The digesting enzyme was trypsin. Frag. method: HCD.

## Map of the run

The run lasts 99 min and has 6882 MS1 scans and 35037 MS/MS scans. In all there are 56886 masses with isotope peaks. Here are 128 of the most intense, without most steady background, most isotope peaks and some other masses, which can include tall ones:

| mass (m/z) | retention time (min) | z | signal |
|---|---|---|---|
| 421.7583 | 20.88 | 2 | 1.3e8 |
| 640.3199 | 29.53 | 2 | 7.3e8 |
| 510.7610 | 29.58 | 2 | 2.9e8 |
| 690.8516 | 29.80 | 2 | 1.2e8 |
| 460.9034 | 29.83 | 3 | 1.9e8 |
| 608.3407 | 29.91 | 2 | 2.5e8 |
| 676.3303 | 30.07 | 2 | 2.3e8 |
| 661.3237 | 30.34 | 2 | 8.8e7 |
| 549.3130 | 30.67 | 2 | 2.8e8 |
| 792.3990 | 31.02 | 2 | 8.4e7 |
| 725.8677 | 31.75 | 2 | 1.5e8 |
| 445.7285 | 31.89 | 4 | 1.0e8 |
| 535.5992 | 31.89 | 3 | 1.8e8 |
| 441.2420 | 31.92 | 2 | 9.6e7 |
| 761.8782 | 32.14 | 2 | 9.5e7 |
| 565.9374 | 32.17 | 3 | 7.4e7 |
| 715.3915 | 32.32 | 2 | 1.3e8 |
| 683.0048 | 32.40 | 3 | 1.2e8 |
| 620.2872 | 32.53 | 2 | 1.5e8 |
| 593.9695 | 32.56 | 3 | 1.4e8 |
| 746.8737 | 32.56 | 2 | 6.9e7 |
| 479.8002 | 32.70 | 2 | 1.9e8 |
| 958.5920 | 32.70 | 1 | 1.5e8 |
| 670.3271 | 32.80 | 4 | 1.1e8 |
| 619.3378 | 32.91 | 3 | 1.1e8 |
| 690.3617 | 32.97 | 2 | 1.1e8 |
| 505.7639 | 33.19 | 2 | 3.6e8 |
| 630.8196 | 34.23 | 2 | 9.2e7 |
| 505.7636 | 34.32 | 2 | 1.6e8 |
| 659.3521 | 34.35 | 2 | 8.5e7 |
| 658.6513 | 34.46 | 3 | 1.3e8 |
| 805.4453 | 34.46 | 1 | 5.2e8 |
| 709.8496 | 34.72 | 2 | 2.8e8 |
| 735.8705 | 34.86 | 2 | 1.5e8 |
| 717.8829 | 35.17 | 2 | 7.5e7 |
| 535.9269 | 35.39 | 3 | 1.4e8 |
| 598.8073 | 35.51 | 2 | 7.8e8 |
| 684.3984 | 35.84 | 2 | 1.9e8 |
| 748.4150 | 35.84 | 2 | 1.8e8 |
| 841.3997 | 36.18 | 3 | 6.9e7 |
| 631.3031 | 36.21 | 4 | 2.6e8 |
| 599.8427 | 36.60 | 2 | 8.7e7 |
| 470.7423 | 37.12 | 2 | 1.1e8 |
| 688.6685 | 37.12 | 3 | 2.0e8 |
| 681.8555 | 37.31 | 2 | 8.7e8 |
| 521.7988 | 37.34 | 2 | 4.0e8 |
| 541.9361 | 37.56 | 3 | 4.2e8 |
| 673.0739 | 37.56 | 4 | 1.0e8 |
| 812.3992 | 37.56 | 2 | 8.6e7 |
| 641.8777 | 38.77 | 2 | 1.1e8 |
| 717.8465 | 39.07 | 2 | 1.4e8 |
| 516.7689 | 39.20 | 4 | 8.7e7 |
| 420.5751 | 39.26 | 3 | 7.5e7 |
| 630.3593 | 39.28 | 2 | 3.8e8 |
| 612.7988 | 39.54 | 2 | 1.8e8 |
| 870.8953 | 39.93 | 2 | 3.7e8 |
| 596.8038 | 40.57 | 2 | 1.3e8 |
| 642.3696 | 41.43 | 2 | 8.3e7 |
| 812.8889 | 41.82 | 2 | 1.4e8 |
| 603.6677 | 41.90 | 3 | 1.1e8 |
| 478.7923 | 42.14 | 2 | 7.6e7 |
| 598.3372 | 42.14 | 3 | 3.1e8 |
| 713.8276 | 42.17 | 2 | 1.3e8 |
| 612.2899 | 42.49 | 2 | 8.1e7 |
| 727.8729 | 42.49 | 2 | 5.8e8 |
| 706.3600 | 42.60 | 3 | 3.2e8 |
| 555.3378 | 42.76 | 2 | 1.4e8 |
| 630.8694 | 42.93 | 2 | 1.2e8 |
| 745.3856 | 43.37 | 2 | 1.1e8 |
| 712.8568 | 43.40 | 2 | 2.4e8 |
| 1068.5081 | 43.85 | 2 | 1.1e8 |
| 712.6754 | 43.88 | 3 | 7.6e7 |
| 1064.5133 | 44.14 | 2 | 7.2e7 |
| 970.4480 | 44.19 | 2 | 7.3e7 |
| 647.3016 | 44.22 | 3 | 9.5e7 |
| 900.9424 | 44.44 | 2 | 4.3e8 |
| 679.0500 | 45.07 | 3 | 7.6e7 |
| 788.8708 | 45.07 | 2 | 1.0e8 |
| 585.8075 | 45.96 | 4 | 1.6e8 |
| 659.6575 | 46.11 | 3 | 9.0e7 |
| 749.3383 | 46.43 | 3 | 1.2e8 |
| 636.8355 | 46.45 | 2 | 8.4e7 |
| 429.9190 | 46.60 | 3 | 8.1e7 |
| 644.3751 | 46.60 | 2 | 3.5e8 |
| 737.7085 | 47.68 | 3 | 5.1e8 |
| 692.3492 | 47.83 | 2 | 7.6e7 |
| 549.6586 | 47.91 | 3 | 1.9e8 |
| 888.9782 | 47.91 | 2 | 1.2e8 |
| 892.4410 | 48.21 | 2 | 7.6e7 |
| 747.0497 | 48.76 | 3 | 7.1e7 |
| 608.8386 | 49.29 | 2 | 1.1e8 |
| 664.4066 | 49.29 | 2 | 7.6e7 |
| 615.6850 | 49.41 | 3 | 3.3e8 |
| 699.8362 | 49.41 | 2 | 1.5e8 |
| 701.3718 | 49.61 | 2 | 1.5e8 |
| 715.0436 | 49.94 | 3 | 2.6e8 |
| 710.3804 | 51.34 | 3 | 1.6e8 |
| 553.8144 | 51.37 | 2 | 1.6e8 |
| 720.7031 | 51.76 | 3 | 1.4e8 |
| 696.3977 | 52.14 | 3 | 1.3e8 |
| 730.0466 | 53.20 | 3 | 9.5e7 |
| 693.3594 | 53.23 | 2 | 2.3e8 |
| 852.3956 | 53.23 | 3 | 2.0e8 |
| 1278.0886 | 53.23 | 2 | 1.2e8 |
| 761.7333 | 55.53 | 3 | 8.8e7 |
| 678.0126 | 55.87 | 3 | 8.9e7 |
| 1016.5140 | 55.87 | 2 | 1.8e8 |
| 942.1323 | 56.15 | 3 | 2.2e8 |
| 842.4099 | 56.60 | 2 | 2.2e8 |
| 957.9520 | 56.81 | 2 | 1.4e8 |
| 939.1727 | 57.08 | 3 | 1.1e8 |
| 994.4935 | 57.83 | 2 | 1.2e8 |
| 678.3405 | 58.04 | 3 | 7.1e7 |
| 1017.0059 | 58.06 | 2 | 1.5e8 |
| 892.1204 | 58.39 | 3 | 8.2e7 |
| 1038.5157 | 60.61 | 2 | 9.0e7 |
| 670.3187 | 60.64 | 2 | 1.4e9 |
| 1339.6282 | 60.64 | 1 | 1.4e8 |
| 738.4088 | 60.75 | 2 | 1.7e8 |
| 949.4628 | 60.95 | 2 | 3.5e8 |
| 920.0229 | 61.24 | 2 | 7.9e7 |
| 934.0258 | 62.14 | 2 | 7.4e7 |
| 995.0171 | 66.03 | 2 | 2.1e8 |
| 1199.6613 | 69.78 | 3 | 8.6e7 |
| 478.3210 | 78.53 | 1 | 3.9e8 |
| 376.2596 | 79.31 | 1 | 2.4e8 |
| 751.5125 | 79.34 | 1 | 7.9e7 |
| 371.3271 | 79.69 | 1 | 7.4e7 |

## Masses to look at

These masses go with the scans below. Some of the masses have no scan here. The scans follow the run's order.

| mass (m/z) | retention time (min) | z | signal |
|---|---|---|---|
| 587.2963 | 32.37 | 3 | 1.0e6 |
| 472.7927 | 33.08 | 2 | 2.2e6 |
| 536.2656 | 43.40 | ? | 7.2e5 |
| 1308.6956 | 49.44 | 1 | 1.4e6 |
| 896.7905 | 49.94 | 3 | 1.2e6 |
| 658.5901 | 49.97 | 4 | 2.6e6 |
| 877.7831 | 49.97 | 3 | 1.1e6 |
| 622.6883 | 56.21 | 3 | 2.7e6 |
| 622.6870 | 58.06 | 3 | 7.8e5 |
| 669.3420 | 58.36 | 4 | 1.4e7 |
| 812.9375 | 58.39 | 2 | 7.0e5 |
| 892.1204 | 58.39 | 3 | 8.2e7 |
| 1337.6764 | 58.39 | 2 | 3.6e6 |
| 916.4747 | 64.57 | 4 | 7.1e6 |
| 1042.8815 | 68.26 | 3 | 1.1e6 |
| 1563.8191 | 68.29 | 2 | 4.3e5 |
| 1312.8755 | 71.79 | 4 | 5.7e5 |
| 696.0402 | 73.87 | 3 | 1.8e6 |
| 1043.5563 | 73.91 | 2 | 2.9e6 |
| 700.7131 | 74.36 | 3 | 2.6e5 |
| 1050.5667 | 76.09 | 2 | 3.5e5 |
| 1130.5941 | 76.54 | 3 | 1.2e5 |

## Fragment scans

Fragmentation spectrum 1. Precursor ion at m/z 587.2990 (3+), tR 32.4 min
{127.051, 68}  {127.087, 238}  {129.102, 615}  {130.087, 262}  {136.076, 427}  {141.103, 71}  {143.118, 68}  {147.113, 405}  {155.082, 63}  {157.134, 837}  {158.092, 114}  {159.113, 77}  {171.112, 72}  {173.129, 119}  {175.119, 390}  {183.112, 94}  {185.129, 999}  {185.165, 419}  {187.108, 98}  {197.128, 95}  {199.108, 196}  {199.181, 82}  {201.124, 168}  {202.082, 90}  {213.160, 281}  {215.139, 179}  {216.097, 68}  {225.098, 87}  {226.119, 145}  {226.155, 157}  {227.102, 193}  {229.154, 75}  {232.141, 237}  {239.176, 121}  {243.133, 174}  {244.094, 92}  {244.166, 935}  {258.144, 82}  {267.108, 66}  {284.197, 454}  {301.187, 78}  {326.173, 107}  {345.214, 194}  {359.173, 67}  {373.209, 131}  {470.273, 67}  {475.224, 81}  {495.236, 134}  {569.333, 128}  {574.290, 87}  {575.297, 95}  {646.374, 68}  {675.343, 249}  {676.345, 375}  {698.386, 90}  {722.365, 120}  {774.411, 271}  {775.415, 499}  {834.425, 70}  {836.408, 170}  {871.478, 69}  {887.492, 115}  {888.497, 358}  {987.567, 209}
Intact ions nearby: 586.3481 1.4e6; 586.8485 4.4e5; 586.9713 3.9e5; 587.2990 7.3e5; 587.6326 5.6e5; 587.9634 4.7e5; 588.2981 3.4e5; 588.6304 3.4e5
Peptide call: (fo)-RFYLGGNPEVEHSVK
Match confidence: unlikely, 30%
Not ruled out: other (likely, 70%)
Peaks accounted for: y1-H2O at 129.10, immonium Y at 136.08, y1 at 147.11, y1-NH3 at 130.09, b7 at 836.41, b3 at 495.24, b6 at 722.37, y6 at 698.39, y2-NH3 at 229.15, y4 at 470.27

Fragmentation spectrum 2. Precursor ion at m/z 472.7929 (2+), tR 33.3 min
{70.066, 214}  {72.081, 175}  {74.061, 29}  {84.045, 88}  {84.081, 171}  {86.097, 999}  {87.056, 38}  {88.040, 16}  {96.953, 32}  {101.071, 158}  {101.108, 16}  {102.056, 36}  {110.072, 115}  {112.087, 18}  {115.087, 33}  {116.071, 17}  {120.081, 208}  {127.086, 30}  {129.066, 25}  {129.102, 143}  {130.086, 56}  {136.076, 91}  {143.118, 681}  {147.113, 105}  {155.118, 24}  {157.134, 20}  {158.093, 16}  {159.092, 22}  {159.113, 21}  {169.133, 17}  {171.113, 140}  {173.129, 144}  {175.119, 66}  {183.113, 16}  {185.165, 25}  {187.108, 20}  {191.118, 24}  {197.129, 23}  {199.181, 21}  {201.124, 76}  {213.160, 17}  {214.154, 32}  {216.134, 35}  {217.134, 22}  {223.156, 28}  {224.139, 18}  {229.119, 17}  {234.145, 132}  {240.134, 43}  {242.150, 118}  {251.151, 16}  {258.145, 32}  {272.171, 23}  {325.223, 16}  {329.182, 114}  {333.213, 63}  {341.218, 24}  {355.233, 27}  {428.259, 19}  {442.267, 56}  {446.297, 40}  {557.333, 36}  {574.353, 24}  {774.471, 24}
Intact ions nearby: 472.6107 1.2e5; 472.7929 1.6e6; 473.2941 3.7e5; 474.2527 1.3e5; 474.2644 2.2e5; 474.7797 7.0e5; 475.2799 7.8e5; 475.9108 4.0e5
Peptide call: GLSLQLVSK
Match confidence: confident, 99%
Peaks accounted for: immonium L/I at 86.10, a2 at 143.12, immonium V at 72.08, immonium K-NH3 at 84.08, immonium Q at 101.07, LS-CO internal at 173.13, y1-H2O at 129.10, b2 at 171.11, y2 at 234.15, LQ internal at 242.15, SLQ internal at 329.18, y1 at 147.11, immonium Q-NH3 at 84.05, LS internal at 201.12, y3 at 333.21, y1-NH3 at 130.09, LSLQ internal at 442.27, b3-H2O at 240.13, y4 at 446.30, y5-NH3 at 557.33, y2-H2O at 216.13, LQ-CO internal at 214.15, b3 at 258.15, LQL internal at 355.23, LV-CO internal at 185.17, y7 at 774.47, y5 at 574.35, QLV internal at 341.22, VS-CO internal at 159.11, VS internal at 187.11, LV internal at 213.16, LS-H2O internal at 183.11, immonium K at 101.11

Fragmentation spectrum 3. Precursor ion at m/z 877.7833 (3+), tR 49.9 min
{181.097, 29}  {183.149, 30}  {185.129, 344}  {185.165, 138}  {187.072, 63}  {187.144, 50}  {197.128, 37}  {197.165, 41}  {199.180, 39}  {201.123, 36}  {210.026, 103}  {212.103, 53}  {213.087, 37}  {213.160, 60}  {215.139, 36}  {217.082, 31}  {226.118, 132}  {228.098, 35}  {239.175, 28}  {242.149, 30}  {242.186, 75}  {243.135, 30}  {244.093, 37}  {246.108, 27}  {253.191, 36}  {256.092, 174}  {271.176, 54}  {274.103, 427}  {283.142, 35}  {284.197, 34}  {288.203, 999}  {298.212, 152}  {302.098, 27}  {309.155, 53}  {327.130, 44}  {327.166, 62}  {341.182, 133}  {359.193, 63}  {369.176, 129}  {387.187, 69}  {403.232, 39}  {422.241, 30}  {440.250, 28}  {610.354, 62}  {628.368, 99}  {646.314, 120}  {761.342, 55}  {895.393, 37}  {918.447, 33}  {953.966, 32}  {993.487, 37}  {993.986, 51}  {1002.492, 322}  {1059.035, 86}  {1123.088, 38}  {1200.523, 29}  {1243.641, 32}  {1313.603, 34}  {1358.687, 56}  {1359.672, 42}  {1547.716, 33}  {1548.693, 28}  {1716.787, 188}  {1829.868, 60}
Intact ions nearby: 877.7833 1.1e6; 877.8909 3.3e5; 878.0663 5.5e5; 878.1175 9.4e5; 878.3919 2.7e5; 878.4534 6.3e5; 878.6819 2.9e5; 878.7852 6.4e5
Peptide call: GDTIKLPAGTIAYLANRDDNEDLR
Match confidence: probable, 90%
Peaks accounted for: y2 at 288.20, b3 at 274.10, IA internal at 185.13, y18++ at 1002.49, b3-H2O at 256.09, PAG internal at 226.12, b4-H2O at 369.18, y5 at 646.31, b6 at 628.37, y19++ at 1059.04, IK internal at 242.19, b4 at 387.19, a4 at 359.19, PAGT internal at 327.17, b6-H2O at 610.35, y6 at 761.34, y2-NH3 at 271.18, y18-NH3++ at 993.99, TI-CO internal at 187.14, y3 at 403.23, y20++ at 1123.09, NE internal at 244.09, TI-H2O internal at 197.13, y18-H2O++ at 993.49, TI internal at 215.14, y11-NH3 at 1313.60, y13-NH3 at 1547.72, y16++ at 918.45, y17++ at 953.97, DT internal at 217.08, y10-NH3 at 1200.52, PAGTI internal at 440.25, a3 at 246.11

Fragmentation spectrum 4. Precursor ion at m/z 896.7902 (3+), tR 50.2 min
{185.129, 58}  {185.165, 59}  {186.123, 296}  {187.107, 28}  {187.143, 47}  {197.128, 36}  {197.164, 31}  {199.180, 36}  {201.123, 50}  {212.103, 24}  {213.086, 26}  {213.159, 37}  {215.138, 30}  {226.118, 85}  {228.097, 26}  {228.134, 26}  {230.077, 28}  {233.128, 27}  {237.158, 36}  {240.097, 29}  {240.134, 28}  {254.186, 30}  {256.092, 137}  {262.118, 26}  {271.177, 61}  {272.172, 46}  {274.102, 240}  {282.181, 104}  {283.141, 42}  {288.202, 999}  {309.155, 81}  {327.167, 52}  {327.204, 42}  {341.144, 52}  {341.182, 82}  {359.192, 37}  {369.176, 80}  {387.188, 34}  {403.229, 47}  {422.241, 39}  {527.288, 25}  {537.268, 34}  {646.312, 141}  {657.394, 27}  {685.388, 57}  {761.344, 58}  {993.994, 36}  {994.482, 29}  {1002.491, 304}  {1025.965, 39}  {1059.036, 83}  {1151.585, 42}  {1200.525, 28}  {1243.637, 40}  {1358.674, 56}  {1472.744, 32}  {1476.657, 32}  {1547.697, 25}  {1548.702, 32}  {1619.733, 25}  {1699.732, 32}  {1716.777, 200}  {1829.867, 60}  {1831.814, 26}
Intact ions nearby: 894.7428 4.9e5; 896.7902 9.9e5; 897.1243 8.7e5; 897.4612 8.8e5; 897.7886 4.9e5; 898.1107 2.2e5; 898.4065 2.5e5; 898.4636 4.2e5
Peptide call: no reliable match

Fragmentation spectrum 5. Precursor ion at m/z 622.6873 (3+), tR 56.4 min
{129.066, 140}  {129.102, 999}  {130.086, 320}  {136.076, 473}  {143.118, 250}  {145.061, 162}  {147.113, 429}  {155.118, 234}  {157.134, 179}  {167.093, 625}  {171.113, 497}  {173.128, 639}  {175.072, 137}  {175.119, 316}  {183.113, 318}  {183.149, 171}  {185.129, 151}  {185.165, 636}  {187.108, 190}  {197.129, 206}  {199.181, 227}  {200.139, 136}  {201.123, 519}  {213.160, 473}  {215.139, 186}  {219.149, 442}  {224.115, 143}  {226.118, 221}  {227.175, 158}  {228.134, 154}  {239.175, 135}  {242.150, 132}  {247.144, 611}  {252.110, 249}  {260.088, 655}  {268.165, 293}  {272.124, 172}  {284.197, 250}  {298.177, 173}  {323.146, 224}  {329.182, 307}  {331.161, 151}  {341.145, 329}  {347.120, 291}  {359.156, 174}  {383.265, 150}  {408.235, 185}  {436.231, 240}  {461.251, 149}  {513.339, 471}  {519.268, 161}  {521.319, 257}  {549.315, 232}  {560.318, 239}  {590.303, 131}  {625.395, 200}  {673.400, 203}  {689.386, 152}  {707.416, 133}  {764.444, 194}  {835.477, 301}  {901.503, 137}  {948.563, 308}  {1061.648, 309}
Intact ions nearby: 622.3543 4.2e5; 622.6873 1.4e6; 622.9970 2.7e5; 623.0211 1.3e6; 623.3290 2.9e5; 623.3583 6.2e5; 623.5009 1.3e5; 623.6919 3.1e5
Peptide call: LSSGDVFVILAGH(cam)PVAVK
Match confidence: possible, 40%
Not ruled out: other (possible, 60%)
Peaks accounted for: y1-H2O at 129.10, SGD internal at 260.09, a2 at 173.13, b2 at 201.12, y5 at 513.34, y1 at 147.11, y1-NH3 at 130.09, b2-H2O at 183.11, y10 at 1061.65, y9 at 948.56, y8 at 835.48, PVA internal at 268.17, SSGD internal at 347.12, LAGH(cam) internal at 436.23, AGH(cam) internal at 323.15, y7 at 764.44, SGDV internal at 359.16, GDV internal at 272.12, y6 at 707.42, LAG internal at 242.15

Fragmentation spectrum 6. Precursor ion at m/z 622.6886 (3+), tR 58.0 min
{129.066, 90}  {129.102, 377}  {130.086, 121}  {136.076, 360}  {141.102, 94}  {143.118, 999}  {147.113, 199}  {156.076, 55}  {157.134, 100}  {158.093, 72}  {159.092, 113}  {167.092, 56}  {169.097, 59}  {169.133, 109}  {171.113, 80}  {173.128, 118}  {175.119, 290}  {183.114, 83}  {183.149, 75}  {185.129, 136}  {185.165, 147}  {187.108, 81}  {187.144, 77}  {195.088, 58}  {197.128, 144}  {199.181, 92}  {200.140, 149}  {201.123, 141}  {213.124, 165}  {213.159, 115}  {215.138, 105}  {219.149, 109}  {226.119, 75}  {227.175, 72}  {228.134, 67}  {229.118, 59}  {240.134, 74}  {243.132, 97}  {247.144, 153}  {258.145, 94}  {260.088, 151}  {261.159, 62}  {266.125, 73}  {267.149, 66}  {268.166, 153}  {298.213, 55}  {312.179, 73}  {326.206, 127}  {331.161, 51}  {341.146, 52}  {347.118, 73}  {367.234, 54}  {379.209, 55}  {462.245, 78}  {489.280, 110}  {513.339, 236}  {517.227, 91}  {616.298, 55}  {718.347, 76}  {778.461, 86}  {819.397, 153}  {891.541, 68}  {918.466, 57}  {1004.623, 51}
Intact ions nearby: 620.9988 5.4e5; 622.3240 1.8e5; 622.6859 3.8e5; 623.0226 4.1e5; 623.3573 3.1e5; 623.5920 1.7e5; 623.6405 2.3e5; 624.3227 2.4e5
Peptide call: (cam)-LSSGDVFVILAGHPVAVK
Match confidence: likely, 80%
Not ruled out: LSSGD(cam)VFVILAGHPVAVK (unlikely, 5%); other (unlikely, 15%)
The site of the modification is ambiguous.
Peaks accounted for, taking the likeliest candidate: a1 at 143.12, y1-H2O at 129.10, y5 at 513.34, y1 at 147.11, PVA internal at 268.17, SGD internal at 260.09, y1-NH3 at 130.09, b2 at 258.15, b5 at 517.23, y8 at 778.46, b1 at 171.11, b2-H2O at 240.13, SSGD internal at 347.12, AGH internal at 266.13, y9 at 891.54, ILA internal at 298.21, LAGH internal at 379.21, b6 at 616.30, PVAV internal at 367.23, y10 at 1004.62

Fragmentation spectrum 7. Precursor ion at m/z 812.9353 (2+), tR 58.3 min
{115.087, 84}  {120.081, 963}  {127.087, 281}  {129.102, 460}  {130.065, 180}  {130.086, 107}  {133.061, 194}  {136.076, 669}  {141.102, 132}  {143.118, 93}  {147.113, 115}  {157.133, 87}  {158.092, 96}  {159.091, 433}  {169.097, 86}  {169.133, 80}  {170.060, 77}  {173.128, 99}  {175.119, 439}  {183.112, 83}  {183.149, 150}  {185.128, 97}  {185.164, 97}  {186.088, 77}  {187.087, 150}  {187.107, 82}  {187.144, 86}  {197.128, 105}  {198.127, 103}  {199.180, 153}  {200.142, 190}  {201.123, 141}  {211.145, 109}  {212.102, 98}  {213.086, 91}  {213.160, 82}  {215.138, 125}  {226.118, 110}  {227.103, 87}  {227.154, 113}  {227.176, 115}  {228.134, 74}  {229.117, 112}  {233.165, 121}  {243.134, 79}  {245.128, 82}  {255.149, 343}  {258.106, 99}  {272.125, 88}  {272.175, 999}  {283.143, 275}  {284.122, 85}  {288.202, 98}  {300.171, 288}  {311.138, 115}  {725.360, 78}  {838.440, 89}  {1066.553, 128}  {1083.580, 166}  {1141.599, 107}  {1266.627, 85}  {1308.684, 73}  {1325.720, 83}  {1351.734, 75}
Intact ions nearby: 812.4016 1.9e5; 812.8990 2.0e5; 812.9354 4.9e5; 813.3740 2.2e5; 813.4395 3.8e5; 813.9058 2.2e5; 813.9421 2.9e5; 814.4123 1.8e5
Peptide call: WILEPADRDAVLIN
Match confidence: likely, 75%
Not ruled out: other (unlikely, 25%)
Peaks accounted for: a2 at 272.18, immonium W at 159.09, b2 at 300.17, y1 at 133.06, y10 at 1083.58, y10-NH3 at 1066.55, y2-NH3 at 229.12, PAD internal at 284.12, y2-H2O at 228.13, y12-NH3 at 1308.68

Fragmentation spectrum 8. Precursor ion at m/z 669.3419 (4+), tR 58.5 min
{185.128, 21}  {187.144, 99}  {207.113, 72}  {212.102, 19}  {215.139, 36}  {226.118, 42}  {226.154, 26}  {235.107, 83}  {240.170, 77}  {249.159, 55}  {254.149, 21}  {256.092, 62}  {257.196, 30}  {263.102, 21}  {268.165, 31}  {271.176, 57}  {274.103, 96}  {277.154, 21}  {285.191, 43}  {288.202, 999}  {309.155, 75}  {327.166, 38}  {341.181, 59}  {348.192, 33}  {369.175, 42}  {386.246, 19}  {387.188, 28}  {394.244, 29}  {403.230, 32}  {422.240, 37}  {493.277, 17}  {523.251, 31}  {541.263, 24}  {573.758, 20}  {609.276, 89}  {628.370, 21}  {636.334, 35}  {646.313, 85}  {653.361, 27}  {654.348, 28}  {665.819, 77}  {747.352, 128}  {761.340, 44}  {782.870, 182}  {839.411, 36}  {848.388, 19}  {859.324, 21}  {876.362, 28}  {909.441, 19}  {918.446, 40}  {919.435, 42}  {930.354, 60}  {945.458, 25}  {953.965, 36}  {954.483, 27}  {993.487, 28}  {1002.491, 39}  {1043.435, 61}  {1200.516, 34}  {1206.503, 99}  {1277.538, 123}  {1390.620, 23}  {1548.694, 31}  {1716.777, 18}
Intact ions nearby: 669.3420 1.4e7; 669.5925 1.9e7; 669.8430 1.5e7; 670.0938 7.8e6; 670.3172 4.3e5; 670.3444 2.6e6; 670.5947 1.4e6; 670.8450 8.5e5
Peptide call: unknown

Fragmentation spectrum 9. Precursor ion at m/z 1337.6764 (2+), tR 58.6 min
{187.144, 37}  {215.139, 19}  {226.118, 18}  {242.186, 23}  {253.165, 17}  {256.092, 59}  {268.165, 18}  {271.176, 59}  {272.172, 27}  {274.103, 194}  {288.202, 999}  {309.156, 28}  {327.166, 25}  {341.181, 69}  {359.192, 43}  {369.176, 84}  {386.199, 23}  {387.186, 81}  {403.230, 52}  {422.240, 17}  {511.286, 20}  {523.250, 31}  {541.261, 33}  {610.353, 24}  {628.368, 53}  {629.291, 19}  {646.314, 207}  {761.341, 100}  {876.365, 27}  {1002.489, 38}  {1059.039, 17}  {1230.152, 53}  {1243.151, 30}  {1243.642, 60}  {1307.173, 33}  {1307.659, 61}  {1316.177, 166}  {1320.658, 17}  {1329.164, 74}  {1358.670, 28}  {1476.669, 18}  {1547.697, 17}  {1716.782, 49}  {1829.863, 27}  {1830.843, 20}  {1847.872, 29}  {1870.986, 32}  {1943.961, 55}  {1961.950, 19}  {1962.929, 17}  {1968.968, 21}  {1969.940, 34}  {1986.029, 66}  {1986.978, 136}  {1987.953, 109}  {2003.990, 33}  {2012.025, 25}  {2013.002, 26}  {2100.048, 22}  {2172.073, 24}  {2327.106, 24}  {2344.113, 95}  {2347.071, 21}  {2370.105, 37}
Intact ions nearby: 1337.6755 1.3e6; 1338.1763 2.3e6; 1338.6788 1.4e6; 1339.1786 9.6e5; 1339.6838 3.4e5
Peptide call: GDTIK(carb)LPAGTIAYLANRDDNEDLR
Match confidence: possible, 40%
Not ruled out: other (possible, 60%)
Peaks accounted for: y2 at 288.20, y5 at 646.31, b3 at 274.10, y6 at 761.34, b4-H2O at 369.18, b4 at 387.19, precursor-NH3++ at 1329.16, b3-H2O at 256.09, y2-NH3 at 271.18, y3 at 403.23, a4 at 359.19, y18++ at 1002.49, b22-NH3 at 2370.11, TI-CO internal at 187.14, b5-NH3 at 541.26, y18 at 2003.99, y7 at 876.37, PAGT internal at 327.17, y3-NH3 at 386.20, y19-NH3 at 2100.05, PAGTIA internal at 511.29, TI internal at 215.14, y5-NH3 at 629.29, PAG internal at 226.12, y12-NH3 at 1476.67, y19++ at 1059.04, y13-NH3 at 1547.70

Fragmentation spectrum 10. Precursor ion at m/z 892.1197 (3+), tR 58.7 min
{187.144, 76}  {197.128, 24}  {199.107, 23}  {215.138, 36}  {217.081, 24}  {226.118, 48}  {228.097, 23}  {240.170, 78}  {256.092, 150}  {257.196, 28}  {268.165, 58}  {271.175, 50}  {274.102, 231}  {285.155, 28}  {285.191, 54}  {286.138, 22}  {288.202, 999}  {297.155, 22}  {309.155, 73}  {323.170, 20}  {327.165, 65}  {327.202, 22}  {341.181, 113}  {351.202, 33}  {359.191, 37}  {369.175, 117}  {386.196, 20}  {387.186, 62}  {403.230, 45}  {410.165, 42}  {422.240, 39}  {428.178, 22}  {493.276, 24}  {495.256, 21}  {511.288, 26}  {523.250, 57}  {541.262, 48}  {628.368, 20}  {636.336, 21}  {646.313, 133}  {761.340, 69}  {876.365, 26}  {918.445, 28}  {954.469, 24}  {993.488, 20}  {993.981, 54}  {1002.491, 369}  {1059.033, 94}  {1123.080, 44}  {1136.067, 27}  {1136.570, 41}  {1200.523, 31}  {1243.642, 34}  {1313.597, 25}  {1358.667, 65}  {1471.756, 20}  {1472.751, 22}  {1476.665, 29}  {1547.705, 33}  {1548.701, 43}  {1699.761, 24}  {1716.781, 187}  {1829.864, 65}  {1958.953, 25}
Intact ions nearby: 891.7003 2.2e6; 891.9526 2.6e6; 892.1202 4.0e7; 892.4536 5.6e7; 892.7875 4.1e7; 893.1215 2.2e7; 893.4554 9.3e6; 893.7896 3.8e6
Peptide call: GDTIK(carb)LPAGTIAYLANRDDNEDLR
Match confidence: possible, 40%
Not ruled out: other (possible, 60%)
Peaks accounted for: y2 at 288.20, y18++ at 1002.49, b3 at 274.10, b3-H2O at 256.09, y5 at 646.31, b4-H2O at 369.18, y19++ at 1059.03, TI-CO internal at 187.14, y6 at 761.34, PAGT internal at 327.17, b4 at 387.19, y18-NH3++ at 993.98, IK(carb) internal at 285.19, y2-NH3 at 271.18, b5-NH3 at 541.26, PAG internal at 226.12, y3 at 403.23, y13-NH3 isotope at 1548.70, b21++ at 1136.57, a4 at 359.19, TI internal at 215.14, y13-NH3 at 1547.71, y10-NH3 at 1200.52, y12-NH3 at 1476.67, IK(carb)-CO internal at 257.20, y16++ at 918.45, y20-NH3++ at 1136.07, PAGTIA internal at 511.29, y7 at 876.37, y11-NH3 at 1313.60, DT internal at 217.08, TI-H2O internal at 197.13, y18-H2O++ at 993.49

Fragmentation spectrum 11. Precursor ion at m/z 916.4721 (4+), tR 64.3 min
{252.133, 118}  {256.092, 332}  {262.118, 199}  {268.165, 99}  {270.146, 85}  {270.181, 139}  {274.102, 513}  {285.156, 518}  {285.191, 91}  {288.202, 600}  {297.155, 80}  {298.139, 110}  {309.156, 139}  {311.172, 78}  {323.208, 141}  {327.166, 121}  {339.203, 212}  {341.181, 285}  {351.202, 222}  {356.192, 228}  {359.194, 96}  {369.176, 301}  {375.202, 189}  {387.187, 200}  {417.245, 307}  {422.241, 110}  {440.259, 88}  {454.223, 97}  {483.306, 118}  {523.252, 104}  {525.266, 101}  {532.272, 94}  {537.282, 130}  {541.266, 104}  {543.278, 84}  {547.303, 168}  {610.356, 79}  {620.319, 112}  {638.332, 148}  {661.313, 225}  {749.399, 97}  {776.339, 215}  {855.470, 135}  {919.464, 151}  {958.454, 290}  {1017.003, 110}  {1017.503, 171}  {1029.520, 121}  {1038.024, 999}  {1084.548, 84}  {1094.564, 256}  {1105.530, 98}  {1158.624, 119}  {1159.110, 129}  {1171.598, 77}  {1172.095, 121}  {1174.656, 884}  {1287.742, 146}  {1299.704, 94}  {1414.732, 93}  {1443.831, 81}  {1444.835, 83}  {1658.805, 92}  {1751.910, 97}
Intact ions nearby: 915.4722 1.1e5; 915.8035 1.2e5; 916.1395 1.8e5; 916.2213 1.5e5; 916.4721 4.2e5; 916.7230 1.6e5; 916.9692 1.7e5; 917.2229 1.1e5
Peptide call: VAEIHQALNSDPTDVAALRRMAISEGGLLTDEIR with an M+1 precursor
Match confidence: unlikely, 35%
Not ruled out: other (likely, 65%)
Peaks accounted for: y2 at 288.20, y3 at 417.25, b7++ at 375.20, b12++ at 638.33, b22-NH3++ at 1172.10, b7 at 749.40, y4 at 532.27, y10-NH3++ at 543.28, y10-H2O at 1084.55, y11-H2O at 1171.60

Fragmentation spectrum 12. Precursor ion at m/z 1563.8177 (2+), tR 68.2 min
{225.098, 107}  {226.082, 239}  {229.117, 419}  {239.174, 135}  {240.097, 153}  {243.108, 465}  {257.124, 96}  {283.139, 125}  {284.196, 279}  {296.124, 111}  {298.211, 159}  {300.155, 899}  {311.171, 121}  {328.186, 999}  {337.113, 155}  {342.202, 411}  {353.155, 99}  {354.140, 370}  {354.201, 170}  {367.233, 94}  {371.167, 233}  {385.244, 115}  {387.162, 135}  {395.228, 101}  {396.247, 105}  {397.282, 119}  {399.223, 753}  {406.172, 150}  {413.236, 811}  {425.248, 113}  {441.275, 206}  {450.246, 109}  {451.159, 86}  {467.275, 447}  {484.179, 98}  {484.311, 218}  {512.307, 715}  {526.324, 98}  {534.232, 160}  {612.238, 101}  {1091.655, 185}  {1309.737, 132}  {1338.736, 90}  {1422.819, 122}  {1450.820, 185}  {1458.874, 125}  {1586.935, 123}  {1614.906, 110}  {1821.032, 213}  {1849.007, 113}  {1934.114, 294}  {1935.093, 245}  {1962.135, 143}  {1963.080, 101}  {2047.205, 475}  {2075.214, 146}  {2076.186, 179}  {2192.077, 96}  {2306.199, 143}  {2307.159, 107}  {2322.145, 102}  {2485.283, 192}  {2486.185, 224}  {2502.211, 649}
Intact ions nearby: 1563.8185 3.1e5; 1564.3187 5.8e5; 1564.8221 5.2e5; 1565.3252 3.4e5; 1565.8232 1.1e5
Peptide call: VLDLAIPVNRPGQLQSFLLSGNQNQQNY
Match confidence: probable, 90%
Peaks accounted for: b3 at 328.19, DLA internal at 300.16, LDLA internal at 413.24, b5 at 512.31, y22 at 2502.21, a19 at 2047.21, PVNR internal at 467.28, LDL internal at 342.20, a18 at 1934.11, QNQ internal at 371.17, a5 at 484.31, a17 at 1821.03, b4 at 441.28, b10 at 1091.66, y4-H2O at 534.23, LAI internal at 298.21, y3-H2O at 406.17, b19 at 2075.21, b18 at 1962.14, SGNQ internal at 387.16, PGQ internal at 283.14, a15 at 1586.94, PVN internal at 311.17, b17 at 1849.01, y2 at 296.12, b15 at 1614.91, y19 at 2192.08

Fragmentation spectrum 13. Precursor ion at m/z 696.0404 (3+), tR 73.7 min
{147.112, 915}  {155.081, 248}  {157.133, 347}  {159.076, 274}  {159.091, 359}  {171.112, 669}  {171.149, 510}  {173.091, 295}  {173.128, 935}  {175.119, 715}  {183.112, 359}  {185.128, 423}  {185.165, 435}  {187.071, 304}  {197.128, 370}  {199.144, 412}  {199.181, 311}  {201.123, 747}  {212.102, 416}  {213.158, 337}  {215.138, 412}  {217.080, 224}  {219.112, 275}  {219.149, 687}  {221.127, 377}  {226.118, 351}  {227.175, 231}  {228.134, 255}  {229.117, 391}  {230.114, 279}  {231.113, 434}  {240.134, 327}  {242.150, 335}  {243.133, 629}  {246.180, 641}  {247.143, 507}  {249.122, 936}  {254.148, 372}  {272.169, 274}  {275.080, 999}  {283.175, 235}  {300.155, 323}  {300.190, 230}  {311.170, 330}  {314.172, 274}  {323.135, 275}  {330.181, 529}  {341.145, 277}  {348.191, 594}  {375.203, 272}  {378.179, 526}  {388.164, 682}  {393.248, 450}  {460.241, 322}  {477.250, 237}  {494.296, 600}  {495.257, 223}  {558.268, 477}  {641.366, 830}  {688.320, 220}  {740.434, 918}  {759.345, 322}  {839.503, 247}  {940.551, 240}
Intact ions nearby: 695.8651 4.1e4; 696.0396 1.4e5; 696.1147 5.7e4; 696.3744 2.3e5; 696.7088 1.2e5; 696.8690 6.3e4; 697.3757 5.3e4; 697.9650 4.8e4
Peptide call: AVC(cam)NLFALEGATVVFTFVK
Match confidence: confident, 99%
Peaks accounted for: y6 at 740.43, y1 at 147.11, y5 at 641.37, C(cam)NL internal at 388.16, b2 at 171.11, y2 at 246.18, y4 at 494.30, VFT internal at 348.19, VFT-H2O internal at 330.18, b5 at 558.27, y3 at 393.25, GAT-H2O internal at 212.10, y3++ at 197.13, LEG internal at 300.16, b7-NH3 at 759.35, GAT internal at 230.11, ALE internal at 314.17, NLF internal at 375.20, y7 at 839.50, y8 at 940.55, TVV internal at 300.19, VFTF internal at 495.26

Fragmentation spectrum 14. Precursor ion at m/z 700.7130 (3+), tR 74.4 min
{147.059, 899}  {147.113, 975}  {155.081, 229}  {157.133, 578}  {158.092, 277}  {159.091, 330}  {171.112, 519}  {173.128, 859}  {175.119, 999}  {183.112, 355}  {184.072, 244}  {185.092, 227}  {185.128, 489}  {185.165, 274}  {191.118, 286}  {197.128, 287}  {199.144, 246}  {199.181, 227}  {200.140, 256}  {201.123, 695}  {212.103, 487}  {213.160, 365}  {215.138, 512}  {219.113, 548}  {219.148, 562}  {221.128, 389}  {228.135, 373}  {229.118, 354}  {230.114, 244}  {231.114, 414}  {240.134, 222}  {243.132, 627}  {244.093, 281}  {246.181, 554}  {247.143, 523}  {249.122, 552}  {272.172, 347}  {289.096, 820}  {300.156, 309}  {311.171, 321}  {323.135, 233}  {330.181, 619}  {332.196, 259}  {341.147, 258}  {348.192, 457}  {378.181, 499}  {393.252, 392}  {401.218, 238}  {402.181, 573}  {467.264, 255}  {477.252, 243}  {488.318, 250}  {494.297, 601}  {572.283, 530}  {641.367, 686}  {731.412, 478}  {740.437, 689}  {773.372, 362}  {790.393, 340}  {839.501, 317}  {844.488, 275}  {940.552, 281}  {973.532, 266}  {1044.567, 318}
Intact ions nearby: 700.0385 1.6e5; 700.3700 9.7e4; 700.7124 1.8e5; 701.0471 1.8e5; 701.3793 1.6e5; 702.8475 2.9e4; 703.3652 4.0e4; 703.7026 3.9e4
Compared with scan 13, the neutral mass is about 14.02 Da heavier. The peaks in common include scan 13's y2, y3, y3++, y4, y5, y6, y7 and y8. Shifted by that mass: that scan's b5 to 572.28.
Peptide call: AVC(pam)NLFALEGATVVFTFVK
Match confidence: likely, 70%
Not ruled out: other (unlikely, 30%)
Peaks accounted for: y1 at 147.11, y6 at 740.44, y5 at 641.37, VFT-H2O internal at 330.18, y4 at 494.30, C(pam)NL internal at 402.18, y2 at 246.18, b5 at 572.28, b2 at 171.11, GAT-H2O internal at 212.10, VFT internal at 348.19, y3 at 393.25, b7-NH3 at 773.37, b7 at 790.39, y7 at 839.50, LEG internal at 300.16, y3++ at 197.13, y8 at 940.55, LFA internal at 332.20, GAT internal at 230.11

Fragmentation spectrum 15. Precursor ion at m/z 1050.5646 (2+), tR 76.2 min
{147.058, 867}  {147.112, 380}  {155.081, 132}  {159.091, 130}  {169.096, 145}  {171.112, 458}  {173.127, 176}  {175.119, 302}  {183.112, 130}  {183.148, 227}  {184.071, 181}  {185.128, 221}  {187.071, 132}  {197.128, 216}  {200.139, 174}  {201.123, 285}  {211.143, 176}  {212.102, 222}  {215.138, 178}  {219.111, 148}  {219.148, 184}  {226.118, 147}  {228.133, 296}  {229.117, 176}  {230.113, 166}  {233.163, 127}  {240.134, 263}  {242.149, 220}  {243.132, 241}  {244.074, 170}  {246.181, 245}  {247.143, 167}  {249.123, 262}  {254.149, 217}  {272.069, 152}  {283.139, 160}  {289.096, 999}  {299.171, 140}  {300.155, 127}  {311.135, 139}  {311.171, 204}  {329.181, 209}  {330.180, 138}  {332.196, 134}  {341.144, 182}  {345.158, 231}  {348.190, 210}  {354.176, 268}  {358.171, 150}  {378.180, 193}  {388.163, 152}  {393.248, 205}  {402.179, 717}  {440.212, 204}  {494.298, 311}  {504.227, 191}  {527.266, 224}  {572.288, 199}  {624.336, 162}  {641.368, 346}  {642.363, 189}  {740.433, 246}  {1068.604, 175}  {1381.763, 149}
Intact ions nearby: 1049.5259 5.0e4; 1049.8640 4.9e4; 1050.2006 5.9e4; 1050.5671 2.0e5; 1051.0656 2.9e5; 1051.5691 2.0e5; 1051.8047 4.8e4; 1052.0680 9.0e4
Compared with scan 13, the neutral mass is about 14.02 Da heavier. The peaks in common include that scan's b2, y1, y2, y3, y4, y5 and y6. Shifted by that mass: that scan's b5 to 572.29.
Peptide call: AVC(pam)NLFALEGATVVFTFVK
Match confidence: likely, 70%
Not ruled out: other (unlikely, 30%)
Peaks accounted for: C(pam)NL internal at 402.18, b2 at 171.11, y1 at 147.11, y5 at 641.37, y4 at 494.30, y6 at 740.43, y2 at 246.18, b3 at 345.16, GAT-H2O internal at 212.10, VFT internal at 348.19, GATV internal at 329.18, y3 at 393.25, b5 at 572.29, y10 at 1068.60, GAT internal at 230.11, y5-NH3 at 624.34, VC(pam)N internal at 388.16, y13 at 1381.76, VFT-H2O internal at 330.18, LFA internal at 332.20, LEG internal at 300.16

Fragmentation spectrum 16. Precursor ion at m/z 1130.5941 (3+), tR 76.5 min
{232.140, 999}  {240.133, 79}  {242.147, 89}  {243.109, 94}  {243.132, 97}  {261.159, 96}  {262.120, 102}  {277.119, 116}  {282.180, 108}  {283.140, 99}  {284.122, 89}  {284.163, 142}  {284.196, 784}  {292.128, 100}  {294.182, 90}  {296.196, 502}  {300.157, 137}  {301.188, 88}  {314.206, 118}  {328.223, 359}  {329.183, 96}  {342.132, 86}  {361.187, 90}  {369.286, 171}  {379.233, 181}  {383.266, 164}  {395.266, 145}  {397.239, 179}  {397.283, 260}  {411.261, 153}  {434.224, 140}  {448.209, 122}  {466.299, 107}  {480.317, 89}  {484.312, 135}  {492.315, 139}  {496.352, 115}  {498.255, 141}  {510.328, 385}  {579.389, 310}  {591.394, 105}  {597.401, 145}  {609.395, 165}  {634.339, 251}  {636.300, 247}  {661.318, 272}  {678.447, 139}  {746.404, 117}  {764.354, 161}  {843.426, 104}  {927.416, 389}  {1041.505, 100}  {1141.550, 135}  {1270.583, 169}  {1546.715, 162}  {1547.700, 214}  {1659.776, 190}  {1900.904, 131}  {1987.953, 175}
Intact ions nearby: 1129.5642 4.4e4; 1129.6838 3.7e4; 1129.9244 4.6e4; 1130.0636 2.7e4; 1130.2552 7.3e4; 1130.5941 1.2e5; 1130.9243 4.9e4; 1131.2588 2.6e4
Peptide call: TLLVTVPTLGEYISGAILFEETLYQSTTDGR with an M+2 precursor
Match confidence: probable, 90%
Peaks accounted for: y2 at 232.14, LVT-H2O internal at 296.20, y8 at 927.42, b5-H2O at 510.33, b3 at 328.22, PTLGEY internal at 661.32, y6 at 636.30, y14 at 1659.78, y18 at 1987.95, y11 at 1270.58, b6-H2O at 609.40, y13 at 1546.72, y7 at 764.35, VPTL internal at 411.26, PTLGE internal at 498.26, LGE internal at 300.16, y10 at 1141.55, y17 at 1900.90, y4 at 448.21, LVT internal at 314.21, ISGA internal at 329.18, GAI internal at 242.15

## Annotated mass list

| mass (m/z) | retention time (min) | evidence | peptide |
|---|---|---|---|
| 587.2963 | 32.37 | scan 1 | (fo)-RFYLGGNPEVEHSVK (only a guess) |
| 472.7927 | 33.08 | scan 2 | GLSLQLVSK |
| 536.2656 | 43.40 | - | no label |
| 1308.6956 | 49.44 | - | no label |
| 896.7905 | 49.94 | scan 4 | no label |
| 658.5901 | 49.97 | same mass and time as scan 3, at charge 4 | GDTIKLPAGTIAYLANRDDNEDLR |
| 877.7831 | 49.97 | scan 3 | GDTIKLPAGTIAYLANRDDNEDLR |
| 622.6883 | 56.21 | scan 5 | LSSGDVFVILAGH(cam)PVAVK (only a guess) |
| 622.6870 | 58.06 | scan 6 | (cam)-LSSGDVFVILAGHPVAVK (site uncertain) |
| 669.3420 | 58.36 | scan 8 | no label |
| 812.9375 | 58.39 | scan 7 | WILEPADRDAVLIN (uncertain) |
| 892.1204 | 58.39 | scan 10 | GDTIK(carb)LPAGTIAYLANRDDNEDLR (only a guess) |
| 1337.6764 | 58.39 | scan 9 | GDTIK(carb)LPAGTIAYLANRDDNEDLR (only a guess) |
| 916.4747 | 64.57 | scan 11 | VAEIHQALNSDPTDVAALRRMAISEGGLLTDEIR with an M+1 precursor (only a guess) |
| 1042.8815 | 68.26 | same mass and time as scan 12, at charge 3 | VLDLAIPVNRPGQLQSFLLSGNQNQQNY |
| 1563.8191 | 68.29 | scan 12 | VLDLAIPVNRPGQLQSFLLSGNQNQQNY |
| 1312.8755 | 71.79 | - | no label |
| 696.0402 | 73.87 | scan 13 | AVC(cam)NLFALEGATVVFTFVK |
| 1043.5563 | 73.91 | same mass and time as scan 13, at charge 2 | AVC(cam)NLFALEGATVVFTFVK |
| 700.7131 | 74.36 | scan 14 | AVC(pam)NLFALEGATVVFTFVK (uncertain) |
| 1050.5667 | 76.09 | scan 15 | AVC(pam)NLFALEGATVVFTFVK (uncertain) |
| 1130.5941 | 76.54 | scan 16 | TLLVTVPTLGEYISGAILFEETLYQSTTDGR with an M+2 precursor |